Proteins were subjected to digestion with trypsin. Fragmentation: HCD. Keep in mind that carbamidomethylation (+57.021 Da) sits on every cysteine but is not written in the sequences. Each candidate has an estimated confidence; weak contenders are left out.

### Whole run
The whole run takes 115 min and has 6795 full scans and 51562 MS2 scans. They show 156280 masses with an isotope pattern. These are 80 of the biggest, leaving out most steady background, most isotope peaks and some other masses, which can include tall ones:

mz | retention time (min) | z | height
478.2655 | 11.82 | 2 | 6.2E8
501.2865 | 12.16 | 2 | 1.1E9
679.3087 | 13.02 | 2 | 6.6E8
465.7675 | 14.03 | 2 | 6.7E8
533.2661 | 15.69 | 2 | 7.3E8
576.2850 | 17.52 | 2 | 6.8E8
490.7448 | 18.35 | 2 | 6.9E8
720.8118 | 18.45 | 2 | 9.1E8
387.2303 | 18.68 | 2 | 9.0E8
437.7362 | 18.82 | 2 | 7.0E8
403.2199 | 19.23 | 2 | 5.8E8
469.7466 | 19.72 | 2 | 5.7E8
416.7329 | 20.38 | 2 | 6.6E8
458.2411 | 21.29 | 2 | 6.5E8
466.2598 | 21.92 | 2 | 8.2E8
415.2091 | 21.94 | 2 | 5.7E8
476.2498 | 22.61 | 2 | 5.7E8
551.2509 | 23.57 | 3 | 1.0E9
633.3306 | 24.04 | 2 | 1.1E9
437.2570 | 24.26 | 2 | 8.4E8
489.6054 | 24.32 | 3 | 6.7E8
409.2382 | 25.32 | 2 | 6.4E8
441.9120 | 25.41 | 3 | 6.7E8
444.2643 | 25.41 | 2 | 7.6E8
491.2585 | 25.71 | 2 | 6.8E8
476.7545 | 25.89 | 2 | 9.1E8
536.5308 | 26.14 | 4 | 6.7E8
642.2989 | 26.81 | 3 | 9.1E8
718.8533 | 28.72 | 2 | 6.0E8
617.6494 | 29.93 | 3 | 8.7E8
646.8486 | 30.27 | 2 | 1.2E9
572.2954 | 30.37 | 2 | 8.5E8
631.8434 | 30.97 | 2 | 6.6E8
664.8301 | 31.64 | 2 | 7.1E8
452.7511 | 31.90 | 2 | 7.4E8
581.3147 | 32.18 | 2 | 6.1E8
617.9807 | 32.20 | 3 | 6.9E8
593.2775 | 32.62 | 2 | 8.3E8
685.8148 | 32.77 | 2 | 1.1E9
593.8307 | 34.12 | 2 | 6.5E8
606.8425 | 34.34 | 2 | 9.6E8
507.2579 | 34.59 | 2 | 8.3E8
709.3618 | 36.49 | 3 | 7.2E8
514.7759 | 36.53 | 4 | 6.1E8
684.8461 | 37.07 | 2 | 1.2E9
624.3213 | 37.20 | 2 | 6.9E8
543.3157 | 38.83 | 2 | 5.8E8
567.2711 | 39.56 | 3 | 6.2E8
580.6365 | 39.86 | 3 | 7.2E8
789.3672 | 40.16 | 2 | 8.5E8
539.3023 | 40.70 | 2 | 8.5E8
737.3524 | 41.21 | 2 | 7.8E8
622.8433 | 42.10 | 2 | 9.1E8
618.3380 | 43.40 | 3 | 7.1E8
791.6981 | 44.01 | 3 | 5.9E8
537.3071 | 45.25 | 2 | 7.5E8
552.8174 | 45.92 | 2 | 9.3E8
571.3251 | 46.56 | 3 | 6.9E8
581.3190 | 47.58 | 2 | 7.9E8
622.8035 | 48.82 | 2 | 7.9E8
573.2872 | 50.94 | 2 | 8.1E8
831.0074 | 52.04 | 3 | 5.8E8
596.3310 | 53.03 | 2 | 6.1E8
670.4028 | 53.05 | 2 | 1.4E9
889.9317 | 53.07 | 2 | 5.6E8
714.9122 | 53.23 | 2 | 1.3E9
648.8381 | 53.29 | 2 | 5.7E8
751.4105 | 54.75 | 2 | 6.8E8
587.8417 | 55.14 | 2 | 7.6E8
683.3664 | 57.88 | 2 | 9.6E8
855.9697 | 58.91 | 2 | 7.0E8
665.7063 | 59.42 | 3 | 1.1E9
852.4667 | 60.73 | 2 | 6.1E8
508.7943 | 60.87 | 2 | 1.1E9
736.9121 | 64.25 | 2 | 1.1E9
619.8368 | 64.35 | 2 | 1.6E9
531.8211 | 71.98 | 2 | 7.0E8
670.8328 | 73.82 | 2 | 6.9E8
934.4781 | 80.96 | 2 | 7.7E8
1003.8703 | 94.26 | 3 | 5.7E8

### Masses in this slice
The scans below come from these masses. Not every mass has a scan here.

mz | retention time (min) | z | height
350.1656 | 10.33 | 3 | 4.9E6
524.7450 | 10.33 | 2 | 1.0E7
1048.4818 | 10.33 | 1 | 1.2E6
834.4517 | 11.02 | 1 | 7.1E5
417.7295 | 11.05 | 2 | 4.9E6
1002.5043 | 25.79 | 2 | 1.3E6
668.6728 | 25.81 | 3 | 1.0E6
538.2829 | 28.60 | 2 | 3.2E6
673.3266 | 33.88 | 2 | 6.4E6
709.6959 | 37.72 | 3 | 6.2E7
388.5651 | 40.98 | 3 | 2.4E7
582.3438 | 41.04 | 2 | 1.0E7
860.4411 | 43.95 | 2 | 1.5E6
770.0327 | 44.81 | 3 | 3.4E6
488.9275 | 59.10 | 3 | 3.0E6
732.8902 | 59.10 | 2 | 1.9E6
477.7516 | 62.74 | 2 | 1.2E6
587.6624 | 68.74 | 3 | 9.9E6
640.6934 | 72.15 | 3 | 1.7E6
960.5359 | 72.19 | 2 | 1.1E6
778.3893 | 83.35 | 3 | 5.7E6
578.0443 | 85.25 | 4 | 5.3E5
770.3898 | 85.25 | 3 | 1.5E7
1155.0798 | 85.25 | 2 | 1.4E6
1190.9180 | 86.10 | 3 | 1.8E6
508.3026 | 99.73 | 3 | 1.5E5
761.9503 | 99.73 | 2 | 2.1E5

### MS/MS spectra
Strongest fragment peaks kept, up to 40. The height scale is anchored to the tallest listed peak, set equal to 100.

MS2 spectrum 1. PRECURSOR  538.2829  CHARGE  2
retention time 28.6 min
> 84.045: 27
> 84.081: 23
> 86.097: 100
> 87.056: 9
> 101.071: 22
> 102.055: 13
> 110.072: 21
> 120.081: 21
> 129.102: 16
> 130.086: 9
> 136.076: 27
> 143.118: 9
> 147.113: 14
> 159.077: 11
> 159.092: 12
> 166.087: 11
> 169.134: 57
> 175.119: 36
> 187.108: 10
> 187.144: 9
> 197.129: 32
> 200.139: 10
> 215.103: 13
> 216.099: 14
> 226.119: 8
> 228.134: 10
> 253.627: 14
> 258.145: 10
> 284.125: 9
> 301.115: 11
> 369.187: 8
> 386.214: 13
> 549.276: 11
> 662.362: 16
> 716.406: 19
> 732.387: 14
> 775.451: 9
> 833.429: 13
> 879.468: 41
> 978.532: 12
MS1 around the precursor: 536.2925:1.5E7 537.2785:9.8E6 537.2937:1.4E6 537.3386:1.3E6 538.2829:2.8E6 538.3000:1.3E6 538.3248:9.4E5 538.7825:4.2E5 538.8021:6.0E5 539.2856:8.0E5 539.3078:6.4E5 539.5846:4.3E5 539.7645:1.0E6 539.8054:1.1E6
Ion assignments:
175.119 → y(1)+
386.214 → y(3)+
549.276 → y(4)+
662.362 → y(5)+
775.451 → y(6)+
301.115 → b(3)+
369.187 → y(3)-NH3+
84.045 → imm(Q-NH3)
86.097 → imm(L/I)
87.056 → imm(N)
101.071 → imm(Q)
136.076 → imm(Y)
Possible sequences:
- DGQLLYPNR (confidence 99%)

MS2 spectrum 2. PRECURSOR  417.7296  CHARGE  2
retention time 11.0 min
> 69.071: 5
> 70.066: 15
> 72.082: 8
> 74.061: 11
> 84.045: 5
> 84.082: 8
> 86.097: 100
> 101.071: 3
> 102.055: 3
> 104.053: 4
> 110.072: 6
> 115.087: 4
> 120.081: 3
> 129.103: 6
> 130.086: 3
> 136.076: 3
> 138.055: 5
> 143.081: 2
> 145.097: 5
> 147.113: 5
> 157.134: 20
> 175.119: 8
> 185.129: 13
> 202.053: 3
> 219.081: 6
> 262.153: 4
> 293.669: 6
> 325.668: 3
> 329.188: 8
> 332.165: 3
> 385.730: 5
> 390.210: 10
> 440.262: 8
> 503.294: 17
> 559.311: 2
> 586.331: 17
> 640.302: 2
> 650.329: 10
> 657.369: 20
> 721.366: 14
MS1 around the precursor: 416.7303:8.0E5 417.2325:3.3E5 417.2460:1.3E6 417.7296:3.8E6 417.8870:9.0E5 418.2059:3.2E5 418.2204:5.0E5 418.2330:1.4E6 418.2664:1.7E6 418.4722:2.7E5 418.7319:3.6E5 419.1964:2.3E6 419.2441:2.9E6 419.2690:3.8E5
Ion assignments:
175.119 → y(1)+
262.153 → y(2)+
390.210 → y(3)+
503.294 → y(4)+
650.329 → y(5)+
325.668 → y(5)++
721.366 → y(6)+
185.129 → b(2)+
332.165 → b(3)+
586.331 → y(5)-CH4SO+
293.669 → y(5)-CH4SO++
657.369 → y(6)-CH4SO+
157.134 → a(2)+
385.730 → p-CH4SO++
219.081 → internal AM[Oxidation]
84.045 → imm(Q-NH3)
86.097 → imm(L/I)
101.071 → imm(Q)
104.053 → imm(M)
Possible sequences:
- IAM[Oxidation]IQSR (confidence 99%)

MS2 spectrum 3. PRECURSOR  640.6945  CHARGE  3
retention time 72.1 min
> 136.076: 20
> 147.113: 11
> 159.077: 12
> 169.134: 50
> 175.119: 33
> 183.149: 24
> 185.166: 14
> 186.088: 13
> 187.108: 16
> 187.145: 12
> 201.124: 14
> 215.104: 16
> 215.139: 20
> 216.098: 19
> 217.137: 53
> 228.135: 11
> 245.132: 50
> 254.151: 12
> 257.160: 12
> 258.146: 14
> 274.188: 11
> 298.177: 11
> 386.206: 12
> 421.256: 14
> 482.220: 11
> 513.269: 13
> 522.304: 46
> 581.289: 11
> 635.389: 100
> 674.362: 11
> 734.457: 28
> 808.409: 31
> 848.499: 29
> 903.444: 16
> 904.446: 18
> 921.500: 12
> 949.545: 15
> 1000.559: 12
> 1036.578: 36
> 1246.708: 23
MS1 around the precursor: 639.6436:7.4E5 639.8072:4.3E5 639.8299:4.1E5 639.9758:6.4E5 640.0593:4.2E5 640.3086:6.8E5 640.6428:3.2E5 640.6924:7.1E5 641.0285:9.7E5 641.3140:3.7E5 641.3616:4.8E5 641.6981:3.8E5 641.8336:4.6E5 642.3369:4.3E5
Ion assignments:
175.119 → y(1)+
274.188 → y(2)+
421.256 → y(3)+
522.304 → y(4)+
635.389 → y(5)+
734.457 → y(6)+
848.499 → y(7)+
949.545 → y(8)+
1036.578 → y(9)+
1246.708 → y(11)+
245.132 → b(2)+
257.160 → y(2)-NH3+
217.137 → a(2)+
159.077 → internal TG
187.145 → internal IT-CO
201.124 → internal LS
215.139 → internal IT
216.098 → internal TN
298.177 → internal PLS
513.269 → internal PLSTN
Possible sequences:
- LMITGSAPLSTNVLTFVR (confidence 99%)

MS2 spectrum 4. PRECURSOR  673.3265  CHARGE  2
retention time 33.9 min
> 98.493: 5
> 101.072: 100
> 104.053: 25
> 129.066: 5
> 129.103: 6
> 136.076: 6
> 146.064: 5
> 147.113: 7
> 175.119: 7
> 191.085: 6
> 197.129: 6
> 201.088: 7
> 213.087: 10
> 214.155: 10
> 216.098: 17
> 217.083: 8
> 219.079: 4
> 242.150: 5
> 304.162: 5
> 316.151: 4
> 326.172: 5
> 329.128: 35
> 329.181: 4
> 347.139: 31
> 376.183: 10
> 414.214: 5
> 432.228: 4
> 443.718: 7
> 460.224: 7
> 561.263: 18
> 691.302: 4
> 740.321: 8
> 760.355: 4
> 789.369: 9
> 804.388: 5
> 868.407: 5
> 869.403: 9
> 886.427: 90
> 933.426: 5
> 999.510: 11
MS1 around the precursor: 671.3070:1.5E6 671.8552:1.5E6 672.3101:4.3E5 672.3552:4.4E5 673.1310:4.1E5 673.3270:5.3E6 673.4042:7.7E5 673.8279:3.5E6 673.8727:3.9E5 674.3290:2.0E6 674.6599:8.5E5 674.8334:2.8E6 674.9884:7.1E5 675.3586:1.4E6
Ion assignments:
147.113 → y(1)+
376.183 → y(3)+
561.263 → y(5)+
789.369 → y(7)+
886.427 → y(8)+
443.718 → y(8)++
999.510 → y(9)+
219.079 → b(2)+
347.139 → b(3)+
460.224 → b(4)+
129.103 → y(1)-H2O+
869.403 → y(8)-NH3+
329.128 → b(3)-H2O+
191.085 → a(2)+
432.228 → a(4)+
213.087 → internal PD
214.155 → internal QL-CO
216.098 → internal SQ
242.150 → internal QL
326.172 → internal LPD
329.181 → internal SQL
101.072 → imm(Q)
104.053 → imm(M)
Possible sequences:
- MSQLPDLGQNDK (confidence 99%)

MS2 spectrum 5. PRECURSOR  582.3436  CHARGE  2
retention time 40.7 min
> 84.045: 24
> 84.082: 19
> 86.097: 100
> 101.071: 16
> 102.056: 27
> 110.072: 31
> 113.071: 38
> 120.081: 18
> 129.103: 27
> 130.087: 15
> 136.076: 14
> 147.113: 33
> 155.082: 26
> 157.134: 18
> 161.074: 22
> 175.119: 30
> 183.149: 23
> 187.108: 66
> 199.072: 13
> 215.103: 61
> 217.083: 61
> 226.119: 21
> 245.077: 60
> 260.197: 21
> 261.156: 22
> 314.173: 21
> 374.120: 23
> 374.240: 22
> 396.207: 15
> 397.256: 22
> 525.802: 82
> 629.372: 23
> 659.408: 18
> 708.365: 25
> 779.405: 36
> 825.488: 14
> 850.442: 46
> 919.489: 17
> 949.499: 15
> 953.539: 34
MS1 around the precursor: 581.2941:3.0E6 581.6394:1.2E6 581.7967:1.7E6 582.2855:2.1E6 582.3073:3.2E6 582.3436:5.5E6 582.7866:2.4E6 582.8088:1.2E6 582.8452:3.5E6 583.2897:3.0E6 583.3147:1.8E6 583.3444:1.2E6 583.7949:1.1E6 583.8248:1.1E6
Ion assignments:
147.113 → y(1)+
260.197 → y(2)+
397.256 → y(3)+
825.488 → y(7)+
953.539 → y(9)+
525.802 → y(10)++
129.103 → y(1)-H2O+
130.087 → y(1)-NH3+
183.149 → a(2)+
226.119 → internal PGA
84.082 → imm(K-NH3)
86.097 → imm(L/I)
110.072 → imm(H)
Possible sequences:
- LPGASDIIHIK (confidence 99%)
Probable second peptide in the scan: DVVAASAFVER (2+), giving y(1)+ 175.119, b(2)+ 215.103, b(3)+ 314.173, y(6)+ 708.365, y(7)+ 779.405, y(8)+ 850.442

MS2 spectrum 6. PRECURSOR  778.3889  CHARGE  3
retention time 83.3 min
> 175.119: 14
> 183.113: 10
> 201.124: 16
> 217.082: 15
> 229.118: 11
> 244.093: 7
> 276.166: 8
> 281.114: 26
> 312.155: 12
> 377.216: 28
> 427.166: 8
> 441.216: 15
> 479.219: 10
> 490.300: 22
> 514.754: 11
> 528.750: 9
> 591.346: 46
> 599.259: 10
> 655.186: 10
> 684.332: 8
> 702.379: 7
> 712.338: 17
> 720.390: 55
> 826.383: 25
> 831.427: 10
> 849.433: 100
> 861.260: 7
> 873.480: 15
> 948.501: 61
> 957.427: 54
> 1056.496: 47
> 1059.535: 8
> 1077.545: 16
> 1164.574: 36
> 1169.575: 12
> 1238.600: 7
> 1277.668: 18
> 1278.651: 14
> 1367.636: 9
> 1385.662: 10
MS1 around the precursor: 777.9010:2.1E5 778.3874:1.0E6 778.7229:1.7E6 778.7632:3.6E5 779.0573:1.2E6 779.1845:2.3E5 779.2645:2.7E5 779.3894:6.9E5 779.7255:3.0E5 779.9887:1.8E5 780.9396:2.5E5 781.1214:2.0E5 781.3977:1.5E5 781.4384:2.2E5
Ion assignments:
175.119 → y(1)+
276.166 → y(2)+
377.216 → y(3)+
490.300 → y(4)+
591.346 → y(5)+
720.390 → y(6)+
849.433 → y(7)+
948.501 → y(8)+
1077.545 → y(9)+
1164.574 → y(10)+
1277.668 → y(11)+
599.259 → b(5)+
712.338 → b(6)+
826.383 → b(7)+
957.427 → b(8)+
479.219 → b(8)++
1056.496 → b(9)+
528.750 → b(9)++
1169.575 → b(10)+
1385.662 → b(12)+
702.379 → y(6)-H2O+
831.427 → y(7)-H2O+
1059.535 → y(9)-H2O+
1238.600 → b(11)-H2O+
1367.636 → b(12)-H2O+
684.332 → b(12)-H2O++
183.113 → internal LS-H2O
201.124 → internal LS
217.082 → internal SE
229.118 → internal EV
244.093 → internal DQ
Possible sequences:
- AFDQHLNMVLSEVEETITTR (confidence 99%)

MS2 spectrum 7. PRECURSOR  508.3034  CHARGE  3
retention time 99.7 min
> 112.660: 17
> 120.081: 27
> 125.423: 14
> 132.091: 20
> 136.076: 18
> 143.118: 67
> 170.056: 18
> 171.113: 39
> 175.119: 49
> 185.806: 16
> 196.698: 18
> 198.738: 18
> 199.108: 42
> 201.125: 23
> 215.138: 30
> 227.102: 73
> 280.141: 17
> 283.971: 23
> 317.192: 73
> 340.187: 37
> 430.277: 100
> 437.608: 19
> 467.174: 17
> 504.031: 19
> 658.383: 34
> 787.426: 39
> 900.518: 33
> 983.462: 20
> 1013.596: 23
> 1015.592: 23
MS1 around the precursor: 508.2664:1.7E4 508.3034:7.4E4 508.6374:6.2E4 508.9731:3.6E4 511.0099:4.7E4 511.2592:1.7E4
Ion assignments:
175.119 → y(1)+
317.192 → y(3)+
430.277 → y(4)+
658.383 → y(6)+
787.426 → y(7)+
900.518 → y(8)+
1013.596 → y(9)+
171.113 → b(2)+
143.118 → a(2)+
199.108 → internal PE-CO
227.102 → internal PE
340.187 → internal LPE
Possible sequences:
- GLLPEILEDILAAR (confidence 99%)

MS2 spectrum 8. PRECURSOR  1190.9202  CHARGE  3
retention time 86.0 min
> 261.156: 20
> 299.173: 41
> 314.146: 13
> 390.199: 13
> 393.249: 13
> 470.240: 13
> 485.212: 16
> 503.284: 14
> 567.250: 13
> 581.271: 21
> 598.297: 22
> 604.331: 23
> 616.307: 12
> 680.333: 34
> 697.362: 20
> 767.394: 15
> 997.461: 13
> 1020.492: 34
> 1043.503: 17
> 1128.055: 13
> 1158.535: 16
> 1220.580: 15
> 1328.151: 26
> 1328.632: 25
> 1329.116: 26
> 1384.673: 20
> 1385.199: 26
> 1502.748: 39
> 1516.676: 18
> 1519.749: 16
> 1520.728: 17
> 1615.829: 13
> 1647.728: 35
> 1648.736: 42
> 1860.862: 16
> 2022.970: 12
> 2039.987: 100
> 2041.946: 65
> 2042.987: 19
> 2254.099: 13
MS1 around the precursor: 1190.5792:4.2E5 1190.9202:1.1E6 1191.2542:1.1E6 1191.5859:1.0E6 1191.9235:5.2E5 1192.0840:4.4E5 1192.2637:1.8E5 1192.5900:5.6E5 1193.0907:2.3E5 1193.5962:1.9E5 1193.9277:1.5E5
Ion assignments: none
Possible sequences: not identified

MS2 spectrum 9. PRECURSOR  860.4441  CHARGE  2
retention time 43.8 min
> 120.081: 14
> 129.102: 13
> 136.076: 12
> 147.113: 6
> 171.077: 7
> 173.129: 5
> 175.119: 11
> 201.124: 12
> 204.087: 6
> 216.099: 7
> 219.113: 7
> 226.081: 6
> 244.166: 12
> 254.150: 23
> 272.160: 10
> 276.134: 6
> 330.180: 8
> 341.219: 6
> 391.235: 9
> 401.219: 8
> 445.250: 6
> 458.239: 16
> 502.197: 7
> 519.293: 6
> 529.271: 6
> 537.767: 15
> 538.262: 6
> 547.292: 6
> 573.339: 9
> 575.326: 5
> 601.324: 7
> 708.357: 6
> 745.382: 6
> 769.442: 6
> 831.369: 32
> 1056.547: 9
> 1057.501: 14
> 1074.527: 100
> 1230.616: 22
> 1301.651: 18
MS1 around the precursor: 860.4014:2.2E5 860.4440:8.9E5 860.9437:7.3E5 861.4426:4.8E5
Ion assignments:
147.113 → y(1)+
244.166 → y(2)+
573.339 → y(5)+
745.382 → y(7)+
1074.527 → y(10)+
537.767 → y(10)++
1230.616 → y(12)+
1301.651 → y(13)+
272.160 → b(3)+
547.292 → b(6)+
129.102 → y(1)-H2O+
1057.501 → y(10)-NH3+
254.150 → b(3)-H2O+
401.219 → b(4)-H2O+
529.271 → b(6)-H2O+
519.293 → a(6)+
173.129 → internal SL-CO
201.124 → internal SL
219.113 → internal FA
276.134 → internal FAG
330.180 → internal SNK
502.197 → internal PTMGD
120.081 → imm(F)
Possible sequences:
- ASLFAGVPTMGDSNKPK (confidence 99%)

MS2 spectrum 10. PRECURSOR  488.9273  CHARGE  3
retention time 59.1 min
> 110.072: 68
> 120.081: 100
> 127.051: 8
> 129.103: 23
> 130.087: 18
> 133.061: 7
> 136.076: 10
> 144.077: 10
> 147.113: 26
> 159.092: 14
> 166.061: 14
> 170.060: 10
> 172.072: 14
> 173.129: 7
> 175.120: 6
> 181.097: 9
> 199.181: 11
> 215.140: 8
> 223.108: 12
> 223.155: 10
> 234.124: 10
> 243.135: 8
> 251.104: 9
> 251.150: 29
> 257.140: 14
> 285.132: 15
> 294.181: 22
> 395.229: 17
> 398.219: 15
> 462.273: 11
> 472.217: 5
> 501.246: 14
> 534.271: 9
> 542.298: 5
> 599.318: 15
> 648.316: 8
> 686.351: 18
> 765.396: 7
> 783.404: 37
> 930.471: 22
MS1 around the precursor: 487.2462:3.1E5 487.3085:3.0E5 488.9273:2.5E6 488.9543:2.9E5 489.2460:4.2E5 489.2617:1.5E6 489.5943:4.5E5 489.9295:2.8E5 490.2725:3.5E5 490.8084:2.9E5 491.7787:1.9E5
Ion assignments:
147.113 → y(1)+
294.181 → y(2)+
395.229 → y(3)+
542.298 → y(4)+
599.318 → y(5)+
686.351 → y(6)+
783.404 → y(7)+
930.471 → y(8)+
534.271 → y(9)++
172.072 → b(2)+
129.103 → y(1)-H2O+
130.087 → y(1)-NH3+
765.396 → y(7)-H2O+
144.077 → a(2)+
223.155 → internal IH-CO
251.150 → internal IH
398.219 → internal IHF
110.072 → imm(H)
120.081 → imm(F)
Possible sequences:
- NGLIHFPSGFTFK (confidence 99%)

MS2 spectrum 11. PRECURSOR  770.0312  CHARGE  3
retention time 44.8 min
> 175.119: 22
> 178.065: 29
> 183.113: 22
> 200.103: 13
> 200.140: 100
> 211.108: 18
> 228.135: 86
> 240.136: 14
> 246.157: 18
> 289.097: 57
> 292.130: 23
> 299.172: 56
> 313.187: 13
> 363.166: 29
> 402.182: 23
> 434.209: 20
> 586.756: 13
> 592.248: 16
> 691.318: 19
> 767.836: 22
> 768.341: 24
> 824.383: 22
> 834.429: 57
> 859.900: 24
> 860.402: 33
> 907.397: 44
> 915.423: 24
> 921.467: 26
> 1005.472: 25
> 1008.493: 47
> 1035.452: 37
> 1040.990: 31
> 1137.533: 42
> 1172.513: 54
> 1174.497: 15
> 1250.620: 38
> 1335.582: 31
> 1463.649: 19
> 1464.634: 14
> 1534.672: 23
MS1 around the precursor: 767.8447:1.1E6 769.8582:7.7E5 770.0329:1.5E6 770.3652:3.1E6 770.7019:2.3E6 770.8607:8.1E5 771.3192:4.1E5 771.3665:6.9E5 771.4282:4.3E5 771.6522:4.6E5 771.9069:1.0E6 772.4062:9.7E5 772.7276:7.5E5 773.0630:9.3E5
Ion assignments:
175.119 → y(1)+
246.157 → y(2)+
592.248 → y(5)+
691.318 → y(6)+
907.397 → y(8)+
1035.452 → y(9)+
1172.513 → y(10)+
586.756 → y(10)++
1335.582 → y(11)+
1463.649 → y(12)+
1534.672 → y(13)+
767.836 → y(13)++
824.383 → y(14)++
859.900 → y(15)++
1005.472 → y(17)++
1040.990 → y(18)++
228.135 → b(2)+
299.172 → b(3)+
915.423 → y(16)-NH3++
211.108 → b(2)-NH3+
200.140 → a(2)+
200.103 → internal QA
292.130 → internal YQ
313.187 → internal QAL
363.166 → internal AYQ
768.341 → y(13)++ isotope
860.402 → y(15)++ isotope
Possible sequences:
- NLAYQALAQYHQSEVCGEAR (confidence 99%)

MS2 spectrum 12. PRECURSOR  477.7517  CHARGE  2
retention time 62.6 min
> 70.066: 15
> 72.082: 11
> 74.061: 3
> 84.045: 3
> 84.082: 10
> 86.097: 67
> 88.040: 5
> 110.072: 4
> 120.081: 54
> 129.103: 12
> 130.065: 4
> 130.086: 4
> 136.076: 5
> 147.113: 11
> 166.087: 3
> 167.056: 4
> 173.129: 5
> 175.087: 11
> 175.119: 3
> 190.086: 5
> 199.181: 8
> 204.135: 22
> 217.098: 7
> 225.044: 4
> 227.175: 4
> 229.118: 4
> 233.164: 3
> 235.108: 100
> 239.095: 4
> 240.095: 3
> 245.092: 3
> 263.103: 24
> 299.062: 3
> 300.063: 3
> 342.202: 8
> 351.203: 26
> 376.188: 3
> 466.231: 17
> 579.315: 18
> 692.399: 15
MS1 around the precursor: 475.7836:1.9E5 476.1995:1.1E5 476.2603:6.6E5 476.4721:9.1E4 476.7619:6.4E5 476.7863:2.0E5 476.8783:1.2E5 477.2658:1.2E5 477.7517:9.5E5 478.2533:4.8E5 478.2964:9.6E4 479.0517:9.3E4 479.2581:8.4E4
Ion assignments:
147.113 → y(1)+
204.135 → y(2)+
351.203 → y(3)+
466.231 → y(4)+
579.315 → y(5)+
692.399 → y(6)+
263.103 → b(2)+
376.188 → b(3)+
129.103 → y(1)-H2O+
130.086 → y(1)-NH3+
245.092 → b(2)-H2O+
88.040 → a(1)+
235.108 → a(2)+
199.181 → internal LI-CO
227.175 → internal LI
229.118 → internal ID
342.202 → internal LID
84.082 → imm(K-NH3)
86.097 → imm(L/I)
120.081 → imm(F)
Possible sequences:
- DFLIDFGK (confidence 99%)

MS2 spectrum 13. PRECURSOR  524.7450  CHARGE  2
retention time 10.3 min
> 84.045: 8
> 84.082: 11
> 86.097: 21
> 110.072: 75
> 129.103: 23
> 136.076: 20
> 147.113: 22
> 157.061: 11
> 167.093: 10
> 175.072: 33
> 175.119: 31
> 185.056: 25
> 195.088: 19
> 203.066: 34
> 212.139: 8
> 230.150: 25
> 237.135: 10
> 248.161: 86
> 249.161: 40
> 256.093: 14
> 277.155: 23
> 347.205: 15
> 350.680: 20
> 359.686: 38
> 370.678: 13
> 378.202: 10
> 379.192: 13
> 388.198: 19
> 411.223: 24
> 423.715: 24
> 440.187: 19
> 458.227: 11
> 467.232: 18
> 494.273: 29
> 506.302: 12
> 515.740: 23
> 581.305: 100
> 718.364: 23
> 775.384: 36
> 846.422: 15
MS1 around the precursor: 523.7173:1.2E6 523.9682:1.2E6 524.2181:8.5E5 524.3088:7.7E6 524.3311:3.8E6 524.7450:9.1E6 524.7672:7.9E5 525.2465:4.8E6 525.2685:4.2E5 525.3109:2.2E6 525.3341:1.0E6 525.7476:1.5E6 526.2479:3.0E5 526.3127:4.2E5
Ion assignments:
175.119 → y(1)+
347.205 → y(3)+
494.273 → y(4)+
581.305 → y(5)+
718.364 → y(6)+
359.686 → y(6)++
775.384 → y(7)+
388.198 → y(7)++
846.422 → y(8)+
423.715 → y(8)++
467.232 → y(9)++
203.066 → b(2)+
350.680 → y(6)-H2O++
379.192 → y(7)-H2O++
458.227 → y(9)-H2O++
185.056 → b(2)-H2O+
256.093 → b(3)-H2O+
175.072 → a(2)+
515.740 → p-H2O++
167.093 → internal GH-CO
195.088 → internal GH
110.072 → imm(H)
Possible sequences:
- DSAGHSFATR (confidence 99%)

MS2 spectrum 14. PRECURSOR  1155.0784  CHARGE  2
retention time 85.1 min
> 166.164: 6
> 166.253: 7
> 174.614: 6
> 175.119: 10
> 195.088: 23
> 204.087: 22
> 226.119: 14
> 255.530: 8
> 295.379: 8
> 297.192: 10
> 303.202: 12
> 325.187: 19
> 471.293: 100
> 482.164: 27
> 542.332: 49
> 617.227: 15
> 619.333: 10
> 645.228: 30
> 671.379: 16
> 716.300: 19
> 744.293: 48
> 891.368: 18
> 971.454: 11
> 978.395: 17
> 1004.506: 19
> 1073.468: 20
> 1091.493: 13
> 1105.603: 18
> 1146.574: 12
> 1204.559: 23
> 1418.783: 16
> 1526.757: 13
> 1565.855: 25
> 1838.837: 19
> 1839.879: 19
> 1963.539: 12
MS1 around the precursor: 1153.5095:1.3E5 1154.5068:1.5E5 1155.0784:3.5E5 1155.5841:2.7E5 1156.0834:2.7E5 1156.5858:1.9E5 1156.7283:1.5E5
Ion assignments:
303.202 → y(3)+
471.293 → y(5)+
542.332 → y(6)+
671.379 → y(7)+
1105.603 → y(11)+
1418.783 → y(14)+
1565.855 → y(15)+
195.088 → b(2)+
482.164 → b(5)+
645.228 → b(6)+
744.293 → b(7)+
891.368 → b(8)+
978.395 → b(9)+
1091.493 → b(10)+
1204.559 → b(11)+
1838.837 → b(17)+
1073.468 → b(10)-H2O+
716.300 → a(7)+
1146.574 → p-NH3++
226.119 → internal PAG
325.187 → internal PAGV
Possible sequences:
- HGGDDYVFSLLTGYLEAPAGVK (confidence 99%)

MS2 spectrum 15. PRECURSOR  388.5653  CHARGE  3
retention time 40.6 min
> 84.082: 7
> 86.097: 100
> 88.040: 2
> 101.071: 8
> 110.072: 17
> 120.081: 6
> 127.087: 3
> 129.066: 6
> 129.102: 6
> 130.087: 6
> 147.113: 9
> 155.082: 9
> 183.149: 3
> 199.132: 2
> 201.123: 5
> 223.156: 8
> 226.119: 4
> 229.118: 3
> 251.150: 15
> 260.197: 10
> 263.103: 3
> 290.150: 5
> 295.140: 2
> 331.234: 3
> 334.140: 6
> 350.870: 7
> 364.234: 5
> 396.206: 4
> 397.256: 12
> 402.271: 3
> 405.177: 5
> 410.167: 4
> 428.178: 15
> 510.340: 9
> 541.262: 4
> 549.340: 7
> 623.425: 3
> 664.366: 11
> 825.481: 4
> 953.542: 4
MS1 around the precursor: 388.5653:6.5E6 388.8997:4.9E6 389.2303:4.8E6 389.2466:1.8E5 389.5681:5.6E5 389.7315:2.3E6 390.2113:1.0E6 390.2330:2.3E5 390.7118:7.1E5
The same neutral mass as scan 5, at another charge and at about the same time. The peaks in common include scan 5's y(1)+, y(2)+, y(3)+, y(7)+ and y(9)+.
Ion assignments:
147.113 → y(1)+
260.197 → y(2)+
397.256 → y(3)+
199.132 → y(3)++
510.340 → y(4)+
623.425 → y(5)+
825.481 → y(7)+
953.542 → y(9)+
350.870 → y(10)+++
541.262 → b(6)+
129.102 → y(1)-H2O+
130.087 → y(1)-NH3+
183.149 → a(2)+
101.071 → internal GA-CO
127.087 → internal PG-CO
129.066 → internal GA
155.082 → internal PG
223.156 → internal IH-CO
226.119 → internal PGA
251.150 → internal IH
364.234 → internal IIH
428.178 → internal PGASD
84.082 → imm(K-NH3)
86.097 → imm(L/I)
88.040 → imm(D)
110.072 → imm(H)
Possible sequences:
- LPGASDIIHIK (confidence 99%)
Probable second peptide in the scan: IDFAALK (2+), giving b(2)+ 229.118, y(3)+ 331.234, y(4)+ 402.271, y(5)+ 549.340, y(6)+ 664.366

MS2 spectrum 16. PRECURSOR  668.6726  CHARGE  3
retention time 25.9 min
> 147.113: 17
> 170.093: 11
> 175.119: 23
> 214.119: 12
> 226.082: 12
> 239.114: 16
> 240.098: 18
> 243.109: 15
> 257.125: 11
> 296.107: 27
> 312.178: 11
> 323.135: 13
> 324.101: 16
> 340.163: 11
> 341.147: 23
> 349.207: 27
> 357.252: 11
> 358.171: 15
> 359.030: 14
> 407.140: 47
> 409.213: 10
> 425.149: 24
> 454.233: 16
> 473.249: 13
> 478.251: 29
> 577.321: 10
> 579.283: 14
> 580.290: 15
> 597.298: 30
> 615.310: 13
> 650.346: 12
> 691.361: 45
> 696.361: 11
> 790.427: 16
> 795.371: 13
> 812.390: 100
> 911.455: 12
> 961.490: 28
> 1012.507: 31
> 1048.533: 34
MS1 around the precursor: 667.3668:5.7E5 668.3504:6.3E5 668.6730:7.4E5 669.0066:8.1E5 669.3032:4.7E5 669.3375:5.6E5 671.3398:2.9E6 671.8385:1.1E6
Ion assignments:
147.113 → y(1)+
349.207 → y(3)+
478.251 → y(4)+
577.321 → y(5)+
691.361 → y(6)+
790.427 → y(7)+
961.490 → y(9)+
1048.533 → y(10)+
257.125 → b(2)+
358.171 → b(3)+
615.310 → b(6)+
580.290 → y(11)-NH3++
239.114 → b(2)-H2O+
240.098 → b(2)-NH3+
340.163 → b(3)-H2O+
341.147 → b(3)-NH3+
454.233 → b(4)-NH3+
597.298 → b(6)-H2O+
696.361 → b(7)-H2O+
214.119 → internal VN
243.109 → internal NQ
Possible sequences:
- QQTLSGVNQSGNVNVETTK (confidence 99%)
Probable second peptide in the scan: CYTVPENPAER (2+), giving y(1)+ 175.119, b(2)+ 324.101, b(3)+ 425.149, y(7)+ 812.390, y(8)+ 911.455, y(9)+ 1012.507

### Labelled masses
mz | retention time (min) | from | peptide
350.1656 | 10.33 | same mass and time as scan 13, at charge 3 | DSAGHSFATR
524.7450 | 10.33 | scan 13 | DSAGHSFATR
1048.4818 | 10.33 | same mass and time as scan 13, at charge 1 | DSAGHSFATR
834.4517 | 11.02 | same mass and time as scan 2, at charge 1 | IAM[Oxidation]IQSR
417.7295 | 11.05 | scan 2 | IAM[Oxidation]IQSR
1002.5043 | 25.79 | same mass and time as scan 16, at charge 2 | QQTLSGVNQSGNVNVETTK
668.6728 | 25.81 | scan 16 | QQTLSGVNQSGNVNVETTK
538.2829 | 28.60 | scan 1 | DGQLLYPNR
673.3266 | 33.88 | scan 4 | MSQLPDLGQNDK
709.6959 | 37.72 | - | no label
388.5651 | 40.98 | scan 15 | LPGASDIIHIK
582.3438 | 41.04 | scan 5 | LPGASDIIHIK
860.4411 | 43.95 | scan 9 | ASLFAGVPTMGDSNKPK
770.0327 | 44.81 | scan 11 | NLAYQALAQYHQSEVCGEAR
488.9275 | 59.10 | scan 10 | NGLIHFPSGFTFK
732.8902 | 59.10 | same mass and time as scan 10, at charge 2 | NGLIHFPSGFTFK
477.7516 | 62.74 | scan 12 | DFLIDFGK
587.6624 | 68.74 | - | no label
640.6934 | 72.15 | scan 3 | LMITGSAPLSTNVLTFVR
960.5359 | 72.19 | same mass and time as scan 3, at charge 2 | LMITGSAPLSTNVLTFVR
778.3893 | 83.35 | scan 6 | AFDQHLNMVLSEVEETITTR
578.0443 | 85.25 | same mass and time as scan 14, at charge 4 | HGGDDYVFSLLTGYLEAPAGVK
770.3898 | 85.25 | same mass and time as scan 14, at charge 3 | HGGDDYVFSLLTGYLEAPAGVK
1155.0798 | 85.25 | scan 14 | HGGDDYVFSLLTGYLEAPAGVK
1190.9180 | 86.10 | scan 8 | no label
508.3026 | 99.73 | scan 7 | GLLPEILEDILAAR
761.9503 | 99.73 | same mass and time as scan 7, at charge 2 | GLLPEILEDILAAR